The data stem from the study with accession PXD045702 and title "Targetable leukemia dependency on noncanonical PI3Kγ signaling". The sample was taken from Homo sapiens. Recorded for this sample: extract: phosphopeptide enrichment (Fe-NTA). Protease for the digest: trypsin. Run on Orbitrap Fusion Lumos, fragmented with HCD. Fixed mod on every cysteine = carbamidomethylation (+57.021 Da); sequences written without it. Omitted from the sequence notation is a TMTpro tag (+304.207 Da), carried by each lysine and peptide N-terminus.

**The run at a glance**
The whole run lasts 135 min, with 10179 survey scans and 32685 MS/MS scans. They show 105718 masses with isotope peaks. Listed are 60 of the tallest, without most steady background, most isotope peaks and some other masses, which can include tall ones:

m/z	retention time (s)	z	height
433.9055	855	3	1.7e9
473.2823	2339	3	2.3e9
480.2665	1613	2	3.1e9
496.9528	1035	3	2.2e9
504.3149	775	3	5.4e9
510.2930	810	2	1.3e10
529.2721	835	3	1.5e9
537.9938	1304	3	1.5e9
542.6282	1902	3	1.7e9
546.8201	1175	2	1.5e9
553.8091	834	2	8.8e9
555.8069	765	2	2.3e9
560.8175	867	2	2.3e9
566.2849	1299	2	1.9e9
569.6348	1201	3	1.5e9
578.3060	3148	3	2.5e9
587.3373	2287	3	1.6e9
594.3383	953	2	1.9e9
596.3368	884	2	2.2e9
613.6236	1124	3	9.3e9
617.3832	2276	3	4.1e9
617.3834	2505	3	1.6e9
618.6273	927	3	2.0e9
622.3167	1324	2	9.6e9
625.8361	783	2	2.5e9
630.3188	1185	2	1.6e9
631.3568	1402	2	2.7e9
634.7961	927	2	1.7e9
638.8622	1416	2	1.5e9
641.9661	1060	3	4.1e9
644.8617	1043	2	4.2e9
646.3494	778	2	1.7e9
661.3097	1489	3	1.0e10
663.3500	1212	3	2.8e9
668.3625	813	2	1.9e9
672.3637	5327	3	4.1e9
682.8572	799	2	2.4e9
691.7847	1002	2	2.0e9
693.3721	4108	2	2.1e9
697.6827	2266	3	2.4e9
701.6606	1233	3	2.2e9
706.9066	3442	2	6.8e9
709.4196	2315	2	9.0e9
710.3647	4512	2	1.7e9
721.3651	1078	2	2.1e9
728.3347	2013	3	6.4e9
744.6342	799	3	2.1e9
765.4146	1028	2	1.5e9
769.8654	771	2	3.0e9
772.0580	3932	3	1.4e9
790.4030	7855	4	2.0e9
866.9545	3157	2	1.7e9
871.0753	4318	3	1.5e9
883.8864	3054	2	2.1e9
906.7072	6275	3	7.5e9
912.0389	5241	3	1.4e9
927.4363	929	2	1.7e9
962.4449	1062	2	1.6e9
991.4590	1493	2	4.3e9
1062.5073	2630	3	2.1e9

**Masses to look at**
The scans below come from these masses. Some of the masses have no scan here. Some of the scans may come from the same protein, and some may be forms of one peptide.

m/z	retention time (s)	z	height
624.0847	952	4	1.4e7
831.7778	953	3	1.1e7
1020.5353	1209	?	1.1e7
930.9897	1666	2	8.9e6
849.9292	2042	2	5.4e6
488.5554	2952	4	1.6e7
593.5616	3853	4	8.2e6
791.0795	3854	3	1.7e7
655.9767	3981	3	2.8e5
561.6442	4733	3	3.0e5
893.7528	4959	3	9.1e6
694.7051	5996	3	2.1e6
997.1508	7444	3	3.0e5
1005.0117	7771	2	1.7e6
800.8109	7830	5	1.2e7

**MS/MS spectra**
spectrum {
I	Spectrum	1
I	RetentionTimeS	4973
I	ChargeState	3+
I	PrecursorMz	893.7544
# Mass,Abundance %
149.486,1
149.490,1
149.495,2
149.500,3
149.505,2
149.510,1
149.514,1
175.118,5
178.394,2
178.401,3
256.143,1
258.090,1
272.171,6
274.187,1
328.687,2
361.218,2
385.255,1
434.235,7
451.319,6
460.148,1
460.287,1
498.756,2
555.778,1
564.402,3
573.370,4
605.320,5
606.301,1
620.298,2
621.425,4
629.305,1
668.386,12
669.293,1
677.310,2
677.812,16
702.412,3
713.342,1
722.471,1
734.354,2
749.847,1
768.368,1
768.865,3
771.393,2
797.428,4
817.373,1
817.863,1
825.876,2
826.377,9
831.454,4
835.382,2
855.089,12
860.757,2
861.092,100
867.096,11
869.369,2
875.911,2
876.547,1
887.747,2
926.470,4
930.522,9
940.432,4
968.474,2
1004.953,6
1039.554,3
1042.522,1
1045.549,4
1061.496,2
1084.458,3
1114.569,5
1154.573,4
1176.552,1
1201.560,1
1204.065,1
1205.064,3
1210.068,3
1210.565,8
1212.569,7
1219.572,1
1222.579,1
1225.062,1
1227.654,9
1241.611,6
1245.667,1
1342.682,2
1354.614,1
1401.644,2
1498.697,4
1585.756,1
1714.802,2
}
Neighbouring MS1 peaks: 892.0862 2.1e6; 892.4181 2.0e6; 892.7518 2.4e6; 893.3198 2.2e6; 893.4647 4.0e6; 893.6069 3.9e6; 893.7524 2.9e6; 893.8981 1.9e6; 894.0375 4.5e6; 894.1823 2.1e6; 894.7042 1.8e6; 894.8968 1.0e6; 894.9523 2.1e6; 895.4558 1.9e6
Leading candidate: QRYDENEDLS[+79.9663]DVEEIVSVR - 0.99
Source protein: Lysine-specific demethylase 2B (KDM2B, Q8NHM5)
Annotated peaks: y1 at 175.118; y2 at 274.187; y3 at 361.218; b4^2 at 434.235; y4 at 460.287; b5^2 at 498.756; b6^2 at 555.778; y5 at 573.370; b7^2 at 620.298; b8-17^2 at 669.293; b8^2 at 677.812; y6 at 702.412; b9^2 at 734.354; b10-98^2 at 768.865; b11-98^2 at 826.377; y7 at 831.454; parent-98^3 at 861.092; b12-98^2 at 875.911; parent-18^3 at 887.747; y8 at 930.522; b13-98^2 at 940.432; b14-98^2 at 1004.953; y9 at 1045.549; b15-98^2 at 1061.496; y10-98 at 1114.569; y11-98 at 1227.654; y12-98 at 1342.682; b8 at 1354.614; y14-98 at 1585.756; y15-98 at 1714.802

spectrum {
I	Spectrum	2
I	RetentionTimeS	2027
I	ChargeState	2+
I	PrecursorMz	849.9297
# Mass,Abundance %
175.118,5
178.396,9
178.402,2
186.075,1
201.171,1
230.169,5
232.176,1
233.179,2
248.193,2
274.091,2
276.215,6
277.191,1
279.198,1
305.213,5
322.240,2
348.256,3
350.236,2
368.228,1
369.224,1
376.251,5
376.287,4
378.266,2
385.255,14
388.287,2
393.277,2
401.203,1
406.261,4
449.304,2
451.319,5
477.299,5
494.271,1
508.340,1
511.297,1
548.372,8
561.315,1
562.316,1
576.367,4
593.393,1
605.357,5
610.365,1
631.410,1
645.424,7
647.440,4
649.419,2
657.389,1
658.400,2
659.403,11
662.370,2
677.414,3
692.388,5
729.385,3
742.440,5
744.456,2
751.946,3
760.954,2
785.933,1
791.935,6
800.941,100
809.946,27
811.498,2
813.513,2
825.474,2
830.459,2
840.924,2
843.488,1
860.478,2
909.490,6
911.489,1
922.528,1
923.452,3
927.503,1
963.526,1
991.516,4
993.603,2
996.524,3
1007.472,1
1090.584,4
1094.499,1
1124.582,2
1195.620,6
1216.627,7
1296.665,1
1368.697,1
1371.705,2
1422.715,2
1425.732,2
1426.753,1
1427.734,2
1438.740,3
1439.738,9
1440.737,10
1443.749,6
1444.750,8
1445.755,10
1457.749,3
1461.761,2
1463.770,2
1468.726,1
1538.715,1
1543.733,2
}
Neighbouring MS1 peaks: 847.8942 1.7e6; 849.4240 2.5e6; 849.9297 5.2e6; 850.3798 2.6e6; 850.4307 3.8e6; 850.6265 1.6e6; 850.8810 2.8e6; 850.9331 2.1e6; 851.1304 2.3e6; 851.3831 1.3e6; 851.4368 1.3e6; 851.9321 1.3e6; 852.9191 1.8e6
Leading candidate: TAQSPAMVGS[+79.9663]PIR - 0.99
Source protein: Transcription initiation factor TFIID subunit 3 (TAF3, Q5VWG9)
Annotated peaks: y1 at 175.118; tag ion at 305.213; y3-17 at 368.228; a1 at 378.266; y3 at 385.255; b1 at 406.261; a2 at 449.304; b2 at 477.299; y5-98 at 511.297; b3 at 605.357; y6-98 at 610.365; b4 at 692.388; parent-98^2 at 800.941; parent-18^2 at 840.924; b6 at 860.478; y9-98 at 909.490; a7 at 963.526; b7 at 991.516; y10-98 at 996.524; y9 at 1007.472; b8 at 1090.584; y10 at 1094.499; y11-98 at 1124.582; y12-98 at 1195.620; b10-98 at 1216.627; b12-98 at 1426.753

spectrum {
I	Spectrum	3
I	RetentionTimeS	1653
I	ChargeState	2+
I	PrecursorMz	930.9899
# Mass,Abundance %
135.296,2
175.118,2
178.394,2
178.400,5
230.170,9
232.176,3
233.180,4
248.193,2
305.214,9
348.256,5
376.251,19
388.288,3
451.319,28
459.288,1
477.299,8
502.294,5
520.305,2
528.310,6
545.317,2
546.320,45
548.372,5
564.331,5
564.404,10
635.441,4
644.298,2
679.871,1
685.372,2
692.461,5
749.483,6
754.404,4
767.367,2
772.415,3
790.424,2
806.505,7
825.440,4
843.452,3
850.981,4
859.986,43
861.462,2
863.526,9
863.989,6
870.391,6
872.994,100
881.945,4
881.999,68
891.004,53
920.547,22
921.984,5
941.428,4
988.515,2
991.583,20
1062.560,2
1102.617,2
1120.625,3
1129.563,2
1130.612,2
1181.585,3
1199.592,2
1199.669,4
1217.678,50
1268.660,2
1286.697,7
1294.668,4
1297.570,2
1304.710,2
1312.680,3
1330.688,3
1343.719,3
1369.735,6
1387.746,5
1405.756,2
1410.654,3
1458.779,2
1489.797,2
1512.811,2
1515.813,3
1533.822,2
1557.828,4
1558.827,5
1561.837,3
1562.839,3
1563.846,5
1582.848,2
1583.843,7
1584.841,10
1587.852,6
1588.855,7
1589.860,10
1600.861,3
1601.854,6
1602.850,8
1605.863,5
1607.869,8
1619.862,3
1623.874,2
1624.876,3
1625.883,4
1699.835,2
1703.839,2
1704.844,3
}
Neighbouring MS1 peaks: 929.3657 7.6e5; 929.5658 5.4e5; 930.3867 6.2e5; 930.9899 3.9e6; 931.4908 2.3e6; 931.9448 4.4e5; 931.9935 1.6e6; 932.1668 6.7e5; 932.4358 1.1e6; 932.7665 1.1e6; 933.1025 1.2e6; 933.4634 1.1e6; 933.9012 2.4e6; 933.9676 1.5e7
Leading candidate: ATS[+79.9663]PEAGGGGGALK - 0.99
Source protein: Mitogen-activated protein kinase kinase kinase 1 (MAP3K1, Q13233)
Annotated peaks: tag ion at 305.214; a1 at 348.256; b1 at 376.251; y1 at 451.319; b2-18 at 459.288; b2 at 477.299; b3-98 at 546.320; y2 at 564.404; y3 at 635.441; b3 at 644.298; y4 at 692.461; y5 at 749.483; b5-98 at 772.415; y6 at 806.505; b6-98 at 843.452; y7 at 863.526; b5 at 870.391; parent-98^2 at 881.999; y8 at 920.547; parent-18^2 at 921.984; b6 at 941.428; y9 at 991.583; y10-18 at 1102.617; y10 at 1120.625; b12-98 at 1199.592; y11-18 at 1199.669; y11 at 1217.678; y12-98 at 1286.697; b12 at 1297.570; b13-98 at 1312.680; y13-98 at 1387.746; b13 at 1410.654

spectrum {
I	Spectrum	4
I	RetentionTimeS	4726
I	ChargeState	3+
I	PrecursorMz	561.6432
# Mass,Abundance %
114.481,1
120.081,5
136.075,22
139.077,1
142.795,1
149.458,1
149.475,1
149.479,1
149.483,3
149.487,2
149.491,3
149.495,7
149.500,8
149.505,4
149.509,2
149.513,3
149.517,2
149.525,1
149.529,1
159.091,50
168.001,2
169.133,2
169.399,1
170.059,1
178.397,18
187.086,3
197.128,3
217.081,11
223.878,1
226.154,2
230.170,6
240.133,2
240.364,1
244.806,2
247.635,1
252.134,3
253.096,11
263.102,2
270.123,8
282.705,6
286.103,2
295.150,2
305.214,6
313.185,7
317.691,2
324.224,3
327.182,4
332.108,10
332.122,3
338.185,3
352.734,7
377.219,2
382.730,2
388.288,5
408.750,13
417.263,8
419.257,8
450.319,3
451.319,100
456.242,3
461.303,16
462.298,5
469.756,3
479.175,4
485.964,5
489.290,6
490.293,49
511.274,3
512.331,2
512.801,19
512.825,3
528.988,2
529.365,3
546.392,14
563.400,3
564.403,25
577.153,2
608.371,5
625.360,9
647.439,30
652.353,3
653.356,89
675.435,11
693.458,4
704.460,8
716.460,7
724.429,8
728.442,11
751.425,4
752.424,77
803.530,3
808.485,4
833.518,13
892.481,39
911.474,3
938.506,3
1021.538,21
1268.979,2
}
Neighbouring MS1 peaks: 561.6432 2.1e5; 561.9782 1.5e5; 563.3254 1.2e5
Leading candidate: NAYVWT[+79.9663]LK - 0.99
Source protein: Actin-related protein 2/3 complex subunit 1B (ARPC1B, O15143)
Annotated peaks: Imm-Y at 136.075; Imm-W at 159.091; y2^2 at 282.705; tag ion at 305.214; y3-98^2 at 324.224; y4-98^2 at 417.263; b1 at 419.257; y1 at 451.319; a2 at 462.298; b2 at 490.293; parent-98^3 at 528.988; y2-18 at 546.392; y2 at 564.403; a3 at 625.360; y3-98 at 647.439; b3 at 653.356; a4 at 724.429; b4 at 752.424; y4-98 at 833.518; b5 at 938.506; b6-98 at 1021.538

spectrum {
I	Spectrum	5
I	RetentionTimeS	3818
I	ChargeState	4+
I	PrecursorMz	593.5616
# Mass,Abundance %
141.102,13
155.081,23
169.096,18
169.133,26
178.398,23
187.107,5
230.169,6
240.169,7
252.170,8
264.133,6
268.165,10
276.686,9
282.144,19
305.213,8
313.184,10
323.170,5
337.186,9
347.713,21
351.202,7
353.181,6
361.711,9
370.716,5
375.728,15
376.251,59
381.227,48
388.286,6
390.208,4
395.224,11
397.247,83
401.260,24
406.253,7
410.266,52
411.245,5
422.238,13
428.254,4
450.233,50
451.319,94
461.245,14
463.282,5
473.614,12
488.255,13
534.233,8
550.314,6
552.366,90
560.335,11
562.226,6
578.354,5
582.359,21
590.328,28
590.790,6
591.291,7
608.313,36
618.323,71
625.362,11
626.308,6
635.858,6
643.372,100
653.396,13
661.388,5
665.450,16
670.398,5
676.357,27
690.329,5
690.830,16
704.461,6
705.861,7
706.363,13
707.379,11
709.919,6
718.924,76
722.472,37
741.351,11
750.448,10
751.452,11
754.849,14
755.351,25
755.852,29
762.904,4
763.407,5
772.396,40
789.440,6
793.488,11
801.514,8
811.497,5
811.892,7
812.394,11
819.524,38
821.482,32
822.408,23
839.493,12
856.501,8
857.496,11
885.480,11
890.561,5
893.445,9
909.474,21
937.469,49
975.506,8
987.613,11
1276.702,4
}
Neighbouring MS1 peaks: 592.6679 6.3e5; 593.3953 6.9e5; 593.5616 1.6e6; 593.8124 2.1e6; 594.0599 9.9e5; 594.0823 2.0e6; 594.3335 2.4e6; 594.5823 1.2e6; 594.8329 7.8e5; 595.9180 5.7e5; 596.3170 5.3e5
Leading candidate: RPLDS[+79.9663]PEAEELPAMK - 0.90
Source protein: Transcription initiation factor TFIID subunit 3 (TAF3, Q5VWG9)
Annotated peaks: tag ion at 305.213; y4^2 at 375.728; b5-98^2 at 428.254; y1 at 451.319; y2 at 582.359; y3 at 653.396; b9^2 at 690.329; b10-98^2 at 705.861; y4 at 750.448; b10^2 at 754.849; b10^2+i at 755.351; b10^2+2i at 755.852

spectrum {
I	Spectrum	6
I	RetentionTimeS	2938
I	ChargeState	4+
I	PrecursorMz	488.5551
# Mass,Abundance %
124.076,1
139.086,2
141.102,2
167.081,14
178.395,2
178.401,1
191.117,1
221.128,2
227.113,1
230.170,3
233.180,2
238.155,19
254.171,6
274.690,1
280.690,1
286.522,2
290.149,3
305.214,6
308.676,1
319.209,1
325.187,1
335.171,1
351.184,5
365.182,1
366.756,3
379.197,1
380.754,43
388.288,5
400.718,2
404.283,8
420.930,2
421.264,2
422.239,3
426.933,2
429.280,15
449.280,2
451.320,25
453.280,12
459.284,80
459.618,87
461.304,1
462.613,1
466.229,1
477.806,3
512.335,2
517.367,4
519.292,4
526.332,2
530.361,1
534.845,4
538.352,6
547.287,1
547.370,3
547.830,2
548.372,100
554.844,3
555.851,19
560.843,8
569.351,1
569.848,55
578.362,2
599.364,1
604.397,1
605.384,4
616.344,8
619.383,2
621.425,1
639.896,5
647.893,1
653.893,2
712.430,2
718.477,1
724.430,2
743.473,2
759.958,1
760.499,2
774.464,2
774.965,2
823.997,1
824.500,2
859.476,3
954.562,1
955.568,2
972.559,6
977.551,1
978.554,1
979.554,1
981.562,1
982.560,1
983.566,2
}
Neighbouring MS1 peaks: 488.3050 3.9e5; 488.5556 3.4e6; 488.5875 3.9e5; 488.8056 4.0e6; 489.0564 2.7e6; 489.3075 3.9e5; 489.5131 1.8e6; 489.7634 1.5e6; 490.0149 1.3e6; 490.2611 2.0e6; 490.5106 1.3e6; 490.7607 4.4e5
Leading candidate: VISRPPPSVS[-18.0106]PPK - 0.75; or VISRPPPS[-18.0106]VSPPK - 0.15
Source protein: Lysine-specific demethylase 2B (KDM2B, Q8NHM5)
Annotated peaks, assuming the first: internal S[-18.0106]P-28 at 139.086; internal S[-18.0106]P at 167.081; y2^2 at 274.690; tag ion at 305.214; internal PPPS at 379.197; b4^2 at 380.754; b1 at 404.283; b5^2 at 429.280; y1 at 451.320; b6^2 at 477.806; b2 at 517.367; b7^2 at 526.332; y2-18 at 530.361; internal PPPSVS[-18.0106] at 547.287; y8^2 at 547.830; y2 at 548.372; b8-18^2 at 560.843; b8^2 at 569.848; b3 at 604.397; b9^2 at 619.383; b10^2 at 653.893; b4-17 at 743.473; b4 at 760.499; y12^2 at 774.464; y12^2+i at 774.965

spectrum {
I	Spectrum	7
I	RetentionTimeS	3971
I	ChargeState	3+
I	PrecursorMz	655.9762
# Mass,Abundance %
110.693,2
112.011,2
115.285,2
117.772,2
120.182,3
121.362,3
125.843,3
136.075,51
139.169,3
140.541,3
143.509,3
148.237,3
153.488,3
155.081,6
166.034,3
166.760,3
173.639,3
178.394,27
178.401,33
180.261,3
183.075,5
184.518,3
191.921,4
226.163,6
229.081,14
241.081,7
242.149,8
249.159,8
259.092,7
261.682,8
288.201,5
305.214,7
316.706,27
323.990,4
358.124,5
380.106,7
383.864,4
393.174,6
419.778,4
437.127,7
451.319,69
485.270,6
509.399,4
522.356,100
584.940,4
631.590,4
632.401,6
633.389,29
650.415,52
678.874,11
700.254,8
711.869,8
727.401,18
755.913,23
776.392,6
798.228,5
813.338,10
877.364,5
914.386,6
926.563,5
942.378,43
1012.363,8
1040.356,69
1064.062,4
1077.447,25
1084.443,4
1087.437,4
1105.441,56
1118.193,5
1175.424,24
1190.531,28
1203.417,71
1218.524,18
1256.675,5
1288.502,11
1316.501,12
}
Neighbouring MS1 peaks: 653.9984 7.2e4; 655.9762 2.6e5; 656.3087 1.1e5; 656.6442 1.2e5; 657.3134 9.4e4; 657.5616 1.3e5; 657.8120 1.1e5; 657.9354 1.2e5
Leading candidate: unidentified

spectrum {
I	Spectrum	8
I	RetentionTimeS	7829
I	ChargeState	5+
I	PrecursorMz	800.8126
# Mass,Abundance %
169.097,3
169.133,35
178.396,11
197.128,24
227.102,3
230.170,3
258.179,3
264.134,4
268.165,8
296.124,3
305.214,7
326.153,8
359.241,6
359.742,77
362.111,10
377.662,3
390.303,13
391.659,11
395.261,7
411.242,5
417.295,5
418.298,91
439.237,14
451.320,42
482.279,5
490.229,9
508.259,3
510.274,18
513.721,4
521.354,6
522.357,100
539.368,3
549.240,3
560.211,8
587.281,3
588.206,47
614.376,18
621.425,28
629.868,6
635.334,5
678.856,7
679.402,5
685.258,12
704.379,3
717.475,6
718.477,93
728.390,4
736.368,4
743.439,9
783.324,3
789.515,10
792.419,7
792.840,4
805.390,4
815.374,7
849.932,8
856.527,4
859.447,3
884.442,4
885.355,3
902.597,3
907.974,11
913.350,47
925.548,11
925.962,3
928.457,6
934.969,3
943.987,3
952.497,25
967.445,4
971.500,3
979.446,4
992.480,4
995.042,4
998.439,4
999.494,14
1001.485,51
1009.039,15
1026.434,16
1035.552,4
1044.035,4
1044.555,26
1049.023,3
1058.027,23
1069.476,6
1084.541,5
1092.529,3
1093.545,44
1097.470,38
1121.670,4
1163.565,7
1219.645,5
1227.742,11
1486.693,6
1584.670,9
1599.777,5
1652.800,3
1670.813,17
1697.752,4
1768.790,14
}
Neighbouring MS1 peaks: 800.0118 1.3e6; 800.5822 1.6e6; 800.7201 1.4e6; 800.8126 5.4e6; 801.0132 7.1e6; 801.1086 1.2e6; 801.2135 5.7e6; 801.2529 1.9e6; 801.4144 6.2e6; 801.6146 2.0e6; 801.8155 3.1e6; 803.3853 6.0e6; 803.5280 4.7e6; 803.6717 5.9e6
Leading candidate: IPPMLS[+79.9663]PVHVQDSTDLAPPS[+79.9663]PEPPMLAPVAK - 0.99
Source protein: Transcription initiation factor TFIID subunit 3 (TAF3, Q5VWG9)
Annotated peaks: internal AP at 169.097; internal PV-28 at 169.133; internal PV at 197.128; internal PE at 227.102; internal APV at 268.165; tag ion at 305.214; internal PPM at 326.153; y4^2 at 359.742; internal PPS[+79.9663] at 362.111; a1 at 390.303; y5^2 at 395.261; b1 at 418.298; internal PPML at 439.237; y1 at 451.320; internal PPMLA at 510.274; y2 at 522.357; internal PPS[+79.9663]PE at 588.206; y9^2 at 614.376; y3 at 621.425; b9-98^2 at 629.868; b9^2 at 678.856; b10-98^2 at 679.402; internal PPS[+79.9663]PEP at 685.258; y4 at 718.477; b10^2 at 728.390; b4 at 743.439; y5 at 789.515; b11^2 at 792.419; b12^2 at 849.932; b5 at 856.527; y13^2 at 859.447; b13-18^2 at 884.442; y6 at 902.597; y14^2 at 907.974; b6-98 at 925.548; b14-18^2 at 934.969; b15-98^2 at 952.497; b15-18^2 at 992.480; b15^2 at 1001.485; b16-98^2 at 1009.039; b17-98^2 at 1044.555; b16-18^2 at 1049.023; b16^2 at 1058.027; b17-18^2 at 1084.541; b17^2 at 1093.545; b8-98 at 1121.670; b8 at 1219.645; y9 at 1227.742

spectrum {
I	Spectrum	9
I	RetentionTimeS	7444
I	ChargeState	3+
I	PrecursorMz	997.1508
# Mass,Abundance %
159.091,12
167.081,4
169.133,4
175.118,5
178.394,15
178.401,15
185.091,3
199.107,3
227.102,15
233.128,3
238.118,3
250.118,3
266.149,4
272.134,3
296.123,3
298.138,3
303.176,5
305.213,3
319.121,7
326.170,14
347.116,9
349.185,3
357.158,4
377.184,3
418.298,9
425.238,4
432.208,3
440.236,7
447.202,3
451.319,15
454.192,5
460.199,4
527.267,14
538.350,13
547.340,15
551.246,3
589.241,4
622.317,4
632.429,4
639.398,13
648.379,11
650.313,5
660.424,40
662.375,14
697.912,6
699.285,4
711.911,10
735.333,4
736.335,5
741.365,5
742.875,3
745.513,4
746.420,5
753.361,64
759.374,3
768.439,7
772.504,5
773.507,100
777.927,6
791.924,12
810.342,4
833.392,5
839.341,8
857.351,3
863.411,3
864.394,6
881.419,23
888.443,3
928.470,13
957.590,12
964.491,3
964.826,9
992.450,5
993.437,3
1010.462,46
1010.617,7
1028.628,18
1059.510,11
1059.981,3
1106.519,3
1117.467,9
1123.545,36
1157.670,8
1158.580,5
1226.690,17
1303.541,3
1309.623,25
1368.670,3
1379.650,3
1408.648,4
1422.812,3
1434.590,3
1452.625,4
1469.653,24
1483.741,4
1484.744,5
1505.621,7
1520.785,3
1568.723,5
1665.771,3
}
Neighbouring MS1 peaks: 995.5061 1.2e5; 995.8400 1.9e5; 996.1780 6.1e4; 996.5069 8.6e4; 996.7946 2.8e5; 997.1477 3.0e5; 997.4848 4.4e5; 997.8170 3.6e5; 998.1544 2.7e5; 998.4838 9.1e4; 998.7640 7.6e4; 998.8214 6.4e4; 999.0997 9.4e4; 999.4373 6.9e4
Leading candidate: LELLPSAES[+79.9663]PVCWLEQPESHQR - 0.99
Source protein: Mediator of RNA polymerase II transcription subunit 26 (MED26, O95402)
Annotated peaks: Imm-W at 159.091; internal PS-18 at 167.081; y1 at 175.118; internal PS at 185.091; internal PE-28 at 199.107; internal PE at 227.102; y2 at 303.176; tag ion at 305.213; internal CW-28 at 319.121; internal CW at 347.116; internal PVC at 357.158; y6^2 at 377.184; b1 at 418.298; y7-18^2 at 432.208; y3 at 440.236; internal CWL at 460.199; y4 at 527.267; b2 at 547.340; internal CWLE at 589.241; a3 at 632.429; b3 at 660.424; y11^2 at 735.333; y6-17 at 736.335; a4 at 745.513; y6 at 753.361; b4 at 773.507; y13^2 at 833.392; y7-18 at 863.411; y7-17 at 864.394; y7 at 881.419; b6 at 957.590; parent-98^3 at 964.491; parent-98^3+i at 964.826; y8-18 at 992.450; y8-17 at 993.437; y8 at 1010.462; b7-18 at 1010.617; b7 at 1028.628; y18-98^2 at 1059.981; y9-17 at 1106.519; y9 at 1123.545; b8 at 1157.670; b9-98 at 1226.690; y10 at 1309.623; b11-98 at 1422.812; y11-17 at 1452.625; y11 at 1469.653; b11 at 1520.785; y12 at 1568.723; y13 at 1665.771

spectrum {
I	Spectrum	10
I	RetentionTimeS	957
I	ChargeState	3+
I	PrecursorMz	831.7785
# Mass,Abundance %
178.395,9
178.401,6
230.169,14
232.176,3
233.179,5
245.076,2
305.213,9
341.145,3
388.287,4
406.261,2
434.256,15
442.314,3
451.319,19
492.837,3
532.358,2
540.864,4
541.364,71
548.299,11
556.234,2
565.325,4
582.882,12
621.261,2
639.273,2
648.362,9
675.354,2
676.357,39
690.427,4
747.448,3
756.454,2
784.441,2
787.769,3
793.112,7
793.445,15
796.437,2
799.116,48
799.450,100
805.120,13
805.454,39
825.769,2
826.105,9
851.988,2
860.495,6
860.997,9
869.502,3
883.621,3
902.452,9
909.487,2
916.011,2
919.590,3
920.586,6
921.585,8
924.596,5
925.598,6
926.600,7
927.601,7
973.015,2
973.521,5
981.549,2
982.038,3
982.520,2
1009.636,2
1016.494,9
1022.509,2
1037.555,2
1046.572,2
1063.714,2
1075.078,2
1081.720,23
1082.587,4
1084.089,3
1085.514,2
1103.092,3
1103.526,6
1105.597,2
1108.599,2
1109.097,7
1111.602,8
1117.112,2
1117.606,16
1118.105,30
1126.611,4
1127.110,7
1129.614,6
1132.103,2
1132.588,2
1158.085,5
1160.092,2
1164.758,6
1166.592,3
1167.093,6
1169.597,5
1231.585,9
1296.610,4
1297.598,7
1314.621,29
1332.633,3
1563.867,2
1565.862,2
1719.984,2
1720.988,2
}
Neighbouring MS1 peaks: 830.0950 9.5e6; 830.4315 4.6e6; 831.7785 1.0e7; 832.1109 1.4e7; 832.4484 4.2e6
Leading candidate: ENQPENSQT[+79.9663]PTKK - 0.99
Source protein: Cell division cycle protein 20 homolog (CDC20, Q12834)
Annotated peaks: tag ion at 305.213; internal PEN at 341.145; a1 at 406.261; b1 at 434.256; y2^2 at 442.314; y1 at 451.319; y3^2 at 492.837; y4-18^2 at 532.358; y4^2 at 541.364; b2 at 548.299; internal PENSQ at 556.234; y5-98^2 at 582.882; a3 at 648.362; b3 at 676.357; y7-98^2 at 690.427; y8-98^2 at 747.448; y8^2 at 796.437; parent-98^3 at 799.116; parent-98^3+i at 799.450; parent-18^3 at 825.769; parent-17^3 at 826.105; y10-98^2 at 860.495; y10-98^2+i at 860.997; y2 at 883.621; b5 at 902.452; y10^2 at 909.487; b12-98^2 at 973.015; y11^2 at 973.521; y12-98^2 at 981.549; b6 at 1016.494; y4-18 at 1063.714; y4 at 1081.720; b7-18 at 1085.514; b7 at 1103.526; y5-98 at 1164.758; b8 at 1231.585; b9-98 at 1314.621; y10-98 at 1719.984; y10-98+i at 1720.988

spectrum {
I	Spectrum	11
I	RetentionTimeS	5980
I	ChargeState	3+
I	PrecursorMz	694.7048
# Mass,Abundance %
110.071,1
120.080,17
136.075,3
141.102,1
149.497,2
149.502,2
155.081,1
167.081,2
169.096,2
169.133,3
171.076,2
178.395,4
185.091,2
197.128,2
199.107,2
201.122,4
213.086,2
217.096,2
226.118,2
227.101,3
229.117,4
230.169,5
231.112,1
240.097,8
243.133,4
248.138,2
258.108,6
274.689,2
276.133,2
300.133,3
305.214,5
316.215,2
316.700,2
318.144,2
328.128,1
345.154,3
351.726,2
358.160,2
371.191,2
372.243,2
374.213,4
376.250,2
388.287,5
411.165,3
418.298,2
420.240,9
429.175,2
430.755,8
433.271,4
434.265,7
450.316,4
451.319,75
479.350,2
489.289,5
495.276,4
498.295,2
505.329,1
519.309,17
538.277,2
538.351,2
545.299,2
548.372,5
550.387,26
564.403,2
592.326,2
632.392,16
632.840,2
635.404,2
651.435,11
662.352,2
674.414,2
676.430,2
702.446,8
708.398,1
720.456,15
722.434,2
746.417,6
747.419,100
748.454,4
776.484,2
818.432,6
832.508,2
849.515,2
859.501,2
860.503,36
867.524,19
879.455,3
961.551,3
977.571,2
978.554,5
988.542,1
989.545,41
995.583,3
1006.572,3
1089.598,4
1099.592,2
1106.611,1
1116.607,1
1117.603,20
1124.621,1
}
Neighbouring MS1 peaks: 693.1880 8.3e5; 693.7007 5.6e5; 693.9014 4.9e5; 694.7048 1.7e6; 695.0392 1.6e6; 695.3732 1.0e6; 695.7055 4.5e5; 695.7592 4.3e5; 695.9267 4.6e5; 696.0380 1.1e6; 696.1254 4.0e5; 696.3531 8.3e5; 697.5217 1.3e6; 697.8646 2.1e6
Leading candidate: DVLDIEQFS[+79.9663]TVK - 0.98
Source protein: G protein-coupled receptor kinase 5 (GRK5, P34947) (or a close relative)
Annotated peaks: Imm-F at 120.080; internal TV at 201.122; internal LD at 229.117; internal EQ-18 at 240.097; internal IE at 243.133; internal QF-28 at 248.138; internal EQ at 258.108; internal QF at 276.133; tag ion at 305.214; internal DIE at 358.160; internal IEQ at 371.191; b1 at 420.240; y5-98^2 at 434.265; y1 at 451.319; y6-98^2 at 498.295; b2 at 519.309; y6-18^2 at 538.277; y2 at 550.387; b3 at 632.392; y3 at 651.435; y4-98 at 720.456; b4 at 747.419; y4 at 818.432; a5 at 832.508; b5 at 860.503; y5-98 at 867.524; a6 at 961.551; b6 at 989.545; y6-98 at 995.583; b7-18 at 1099.592; b7 at 1117.603; y7-98 at 1124.621

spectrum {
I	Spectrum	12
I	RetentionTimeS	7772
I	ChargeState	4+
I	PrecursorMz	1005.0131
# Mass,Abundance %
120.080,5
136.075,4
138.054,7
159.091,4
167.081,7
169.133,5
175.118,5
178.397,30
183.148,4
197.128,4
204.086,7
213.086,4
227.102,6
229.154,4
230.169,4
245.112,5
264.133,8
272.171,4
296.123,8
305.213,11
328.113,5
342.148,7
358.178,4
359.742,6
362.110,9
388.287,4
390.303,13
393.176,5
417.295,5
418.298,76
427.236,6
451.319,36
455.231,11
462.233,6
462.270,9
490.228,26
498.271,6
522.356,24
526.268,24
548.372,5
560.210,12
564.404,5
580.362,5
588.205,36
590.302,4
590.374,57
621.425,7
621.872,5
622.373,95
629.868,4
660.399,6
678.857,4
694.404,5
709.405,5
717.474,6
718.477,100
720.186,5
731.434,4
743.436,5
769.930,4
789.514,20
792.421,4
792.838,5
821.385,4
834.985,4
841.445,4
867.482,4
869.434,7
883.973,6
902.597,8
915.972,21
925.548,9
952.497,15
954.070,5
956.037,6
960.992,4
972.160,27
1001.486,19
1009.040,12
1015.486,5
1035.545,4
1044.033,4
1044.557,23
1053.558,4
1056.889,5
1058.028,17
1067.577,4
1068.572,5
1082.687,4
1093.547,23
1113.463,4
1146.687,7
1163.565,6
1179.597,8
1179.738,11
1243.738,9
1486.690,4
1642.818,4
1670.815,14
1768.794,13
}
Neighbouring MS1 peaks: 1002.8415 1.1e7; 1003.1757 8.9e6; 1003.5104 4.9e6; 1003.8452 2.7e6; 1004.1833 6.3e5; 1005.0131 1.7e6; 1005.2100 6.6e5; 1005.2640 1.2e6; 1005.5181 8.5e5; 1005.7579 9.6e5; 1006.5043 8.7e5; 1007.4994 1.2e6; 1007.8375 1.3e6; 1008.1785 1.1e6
Leading candidate: IPPMLS[+79.9663]PVHVQDSTDLAPPS[+79.9663]PEPPM[+15.9949]LAPVAK via the M+1 peak - 0.99
Source protein: Transcription initiation factor TFIID subunit 3 (TAF3, Q5VWG9)
Annotated peaks: internal PV-28 at 169.133; internal PV at 197.128; internal PE at 227.102; tag ion at 305.213; internal PPM[+15.9949] at 342.148; internal PM[+15.9949]L at 358.178; y4^2 at 359.742; internal PPS[+79.9663] at 362.110; a1 at 390.303; b1 at 418.298; y1 at 451.319; internal PPM[+15.9949]L at 455.231; y2 at 522.356; internal PPM[+15.9949]LA at 526.268; internal PPS[+79.9663]PE at 588.205; y9-64^2 at 590.374; y3 at 621.425; y9^2 at 622.373; b9-98^2 at 629.868; b9^2 at 678.857; y4 at 718.477; b4 at 743.436; y12-98^2 at 769.930; y5 at 789.514; b11^2 at 792.421; y14-64^2 at 883.973; y6 at 902.597; y14^2 at 915.972; b6-98 at 925.548; b15-98^2 at 952.497; b15^2 at 1001.486; b16-98^2 at 1009.040; b17-98^2 at 1044.557; b16^2 at 1058.028; y8-64 at 1082.687; b17^2 at 1093.547; y8 at 1146.687; y9-64 at 1179.738; y9 at 1243.738

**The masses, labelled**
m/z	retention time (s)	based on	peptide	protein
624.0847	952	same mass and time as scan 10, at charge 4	ENQPENSQT[+79.9663]PTKK	CDC20
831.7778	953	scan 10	ENQPENSQT[+79.9663]PTKK	CDC20
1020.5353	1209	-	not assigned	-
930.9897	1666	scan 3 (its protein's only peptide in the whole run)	ATS[+79.9663]PEAGGGGGALK	MAP3K1 (rests on one peptide)
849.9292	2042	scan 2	TAQSPAMVGS[+79.9663]PIR	TAF3
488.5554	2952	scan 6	VISRPPPSVS[-18.0106]PPK (site uncertain)	KDM2B
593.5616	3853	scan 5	RPLDS[+79.9663]PEAEELPAMK	TAF3
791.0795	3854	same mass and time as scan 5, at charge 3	RPLDS[+79.9663]PEAEELPAMK	TAF3
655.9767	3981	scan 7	not assigned	-
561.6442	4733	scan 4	NAYVWT[+79.9663]LK	ARPC1B
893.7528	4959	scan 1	QRYDENEDLS[+79.9663]DVEEIVSVR	KDM2B
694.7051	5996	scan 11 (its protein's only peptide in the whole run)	DVLDIEQFS[+79.9663]TVK	GRK5 (or a close relative) (rests on one peptide)
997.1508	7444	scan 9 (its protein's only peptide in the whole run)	LELLPSAES[+79.9663]PVCWLEQPESHQR	MED26 (rests on one peptide)
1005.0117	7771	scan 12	IPPMLS[+79.9663]PVHVQDSTDLAPPS[+79.9663]PEPPM[+15.9949]LAPVAK via the M+1 peak	TAF3
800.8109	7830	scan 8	IPPMLS[+79.9663]PVHVQDSTDLAPPS[+79.9663]PEPPMLAPVAK	TAF3

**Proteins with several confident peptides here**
- Scans 1 and 6: 2 peptides of Lysine-specific demethylase 2B (KDM2B, Q8NHM5). These scans cover residues 48-66 and 1022-1034 of its 1336 residues.
- Scans 2, 5, 8 and 12: 3 peptides of Transcription initiation factor TFIID subunit 3 (TAF3, Q5VWG9). These scans cover residues 179-193, 224-254 and 288-300 of its 929 residues.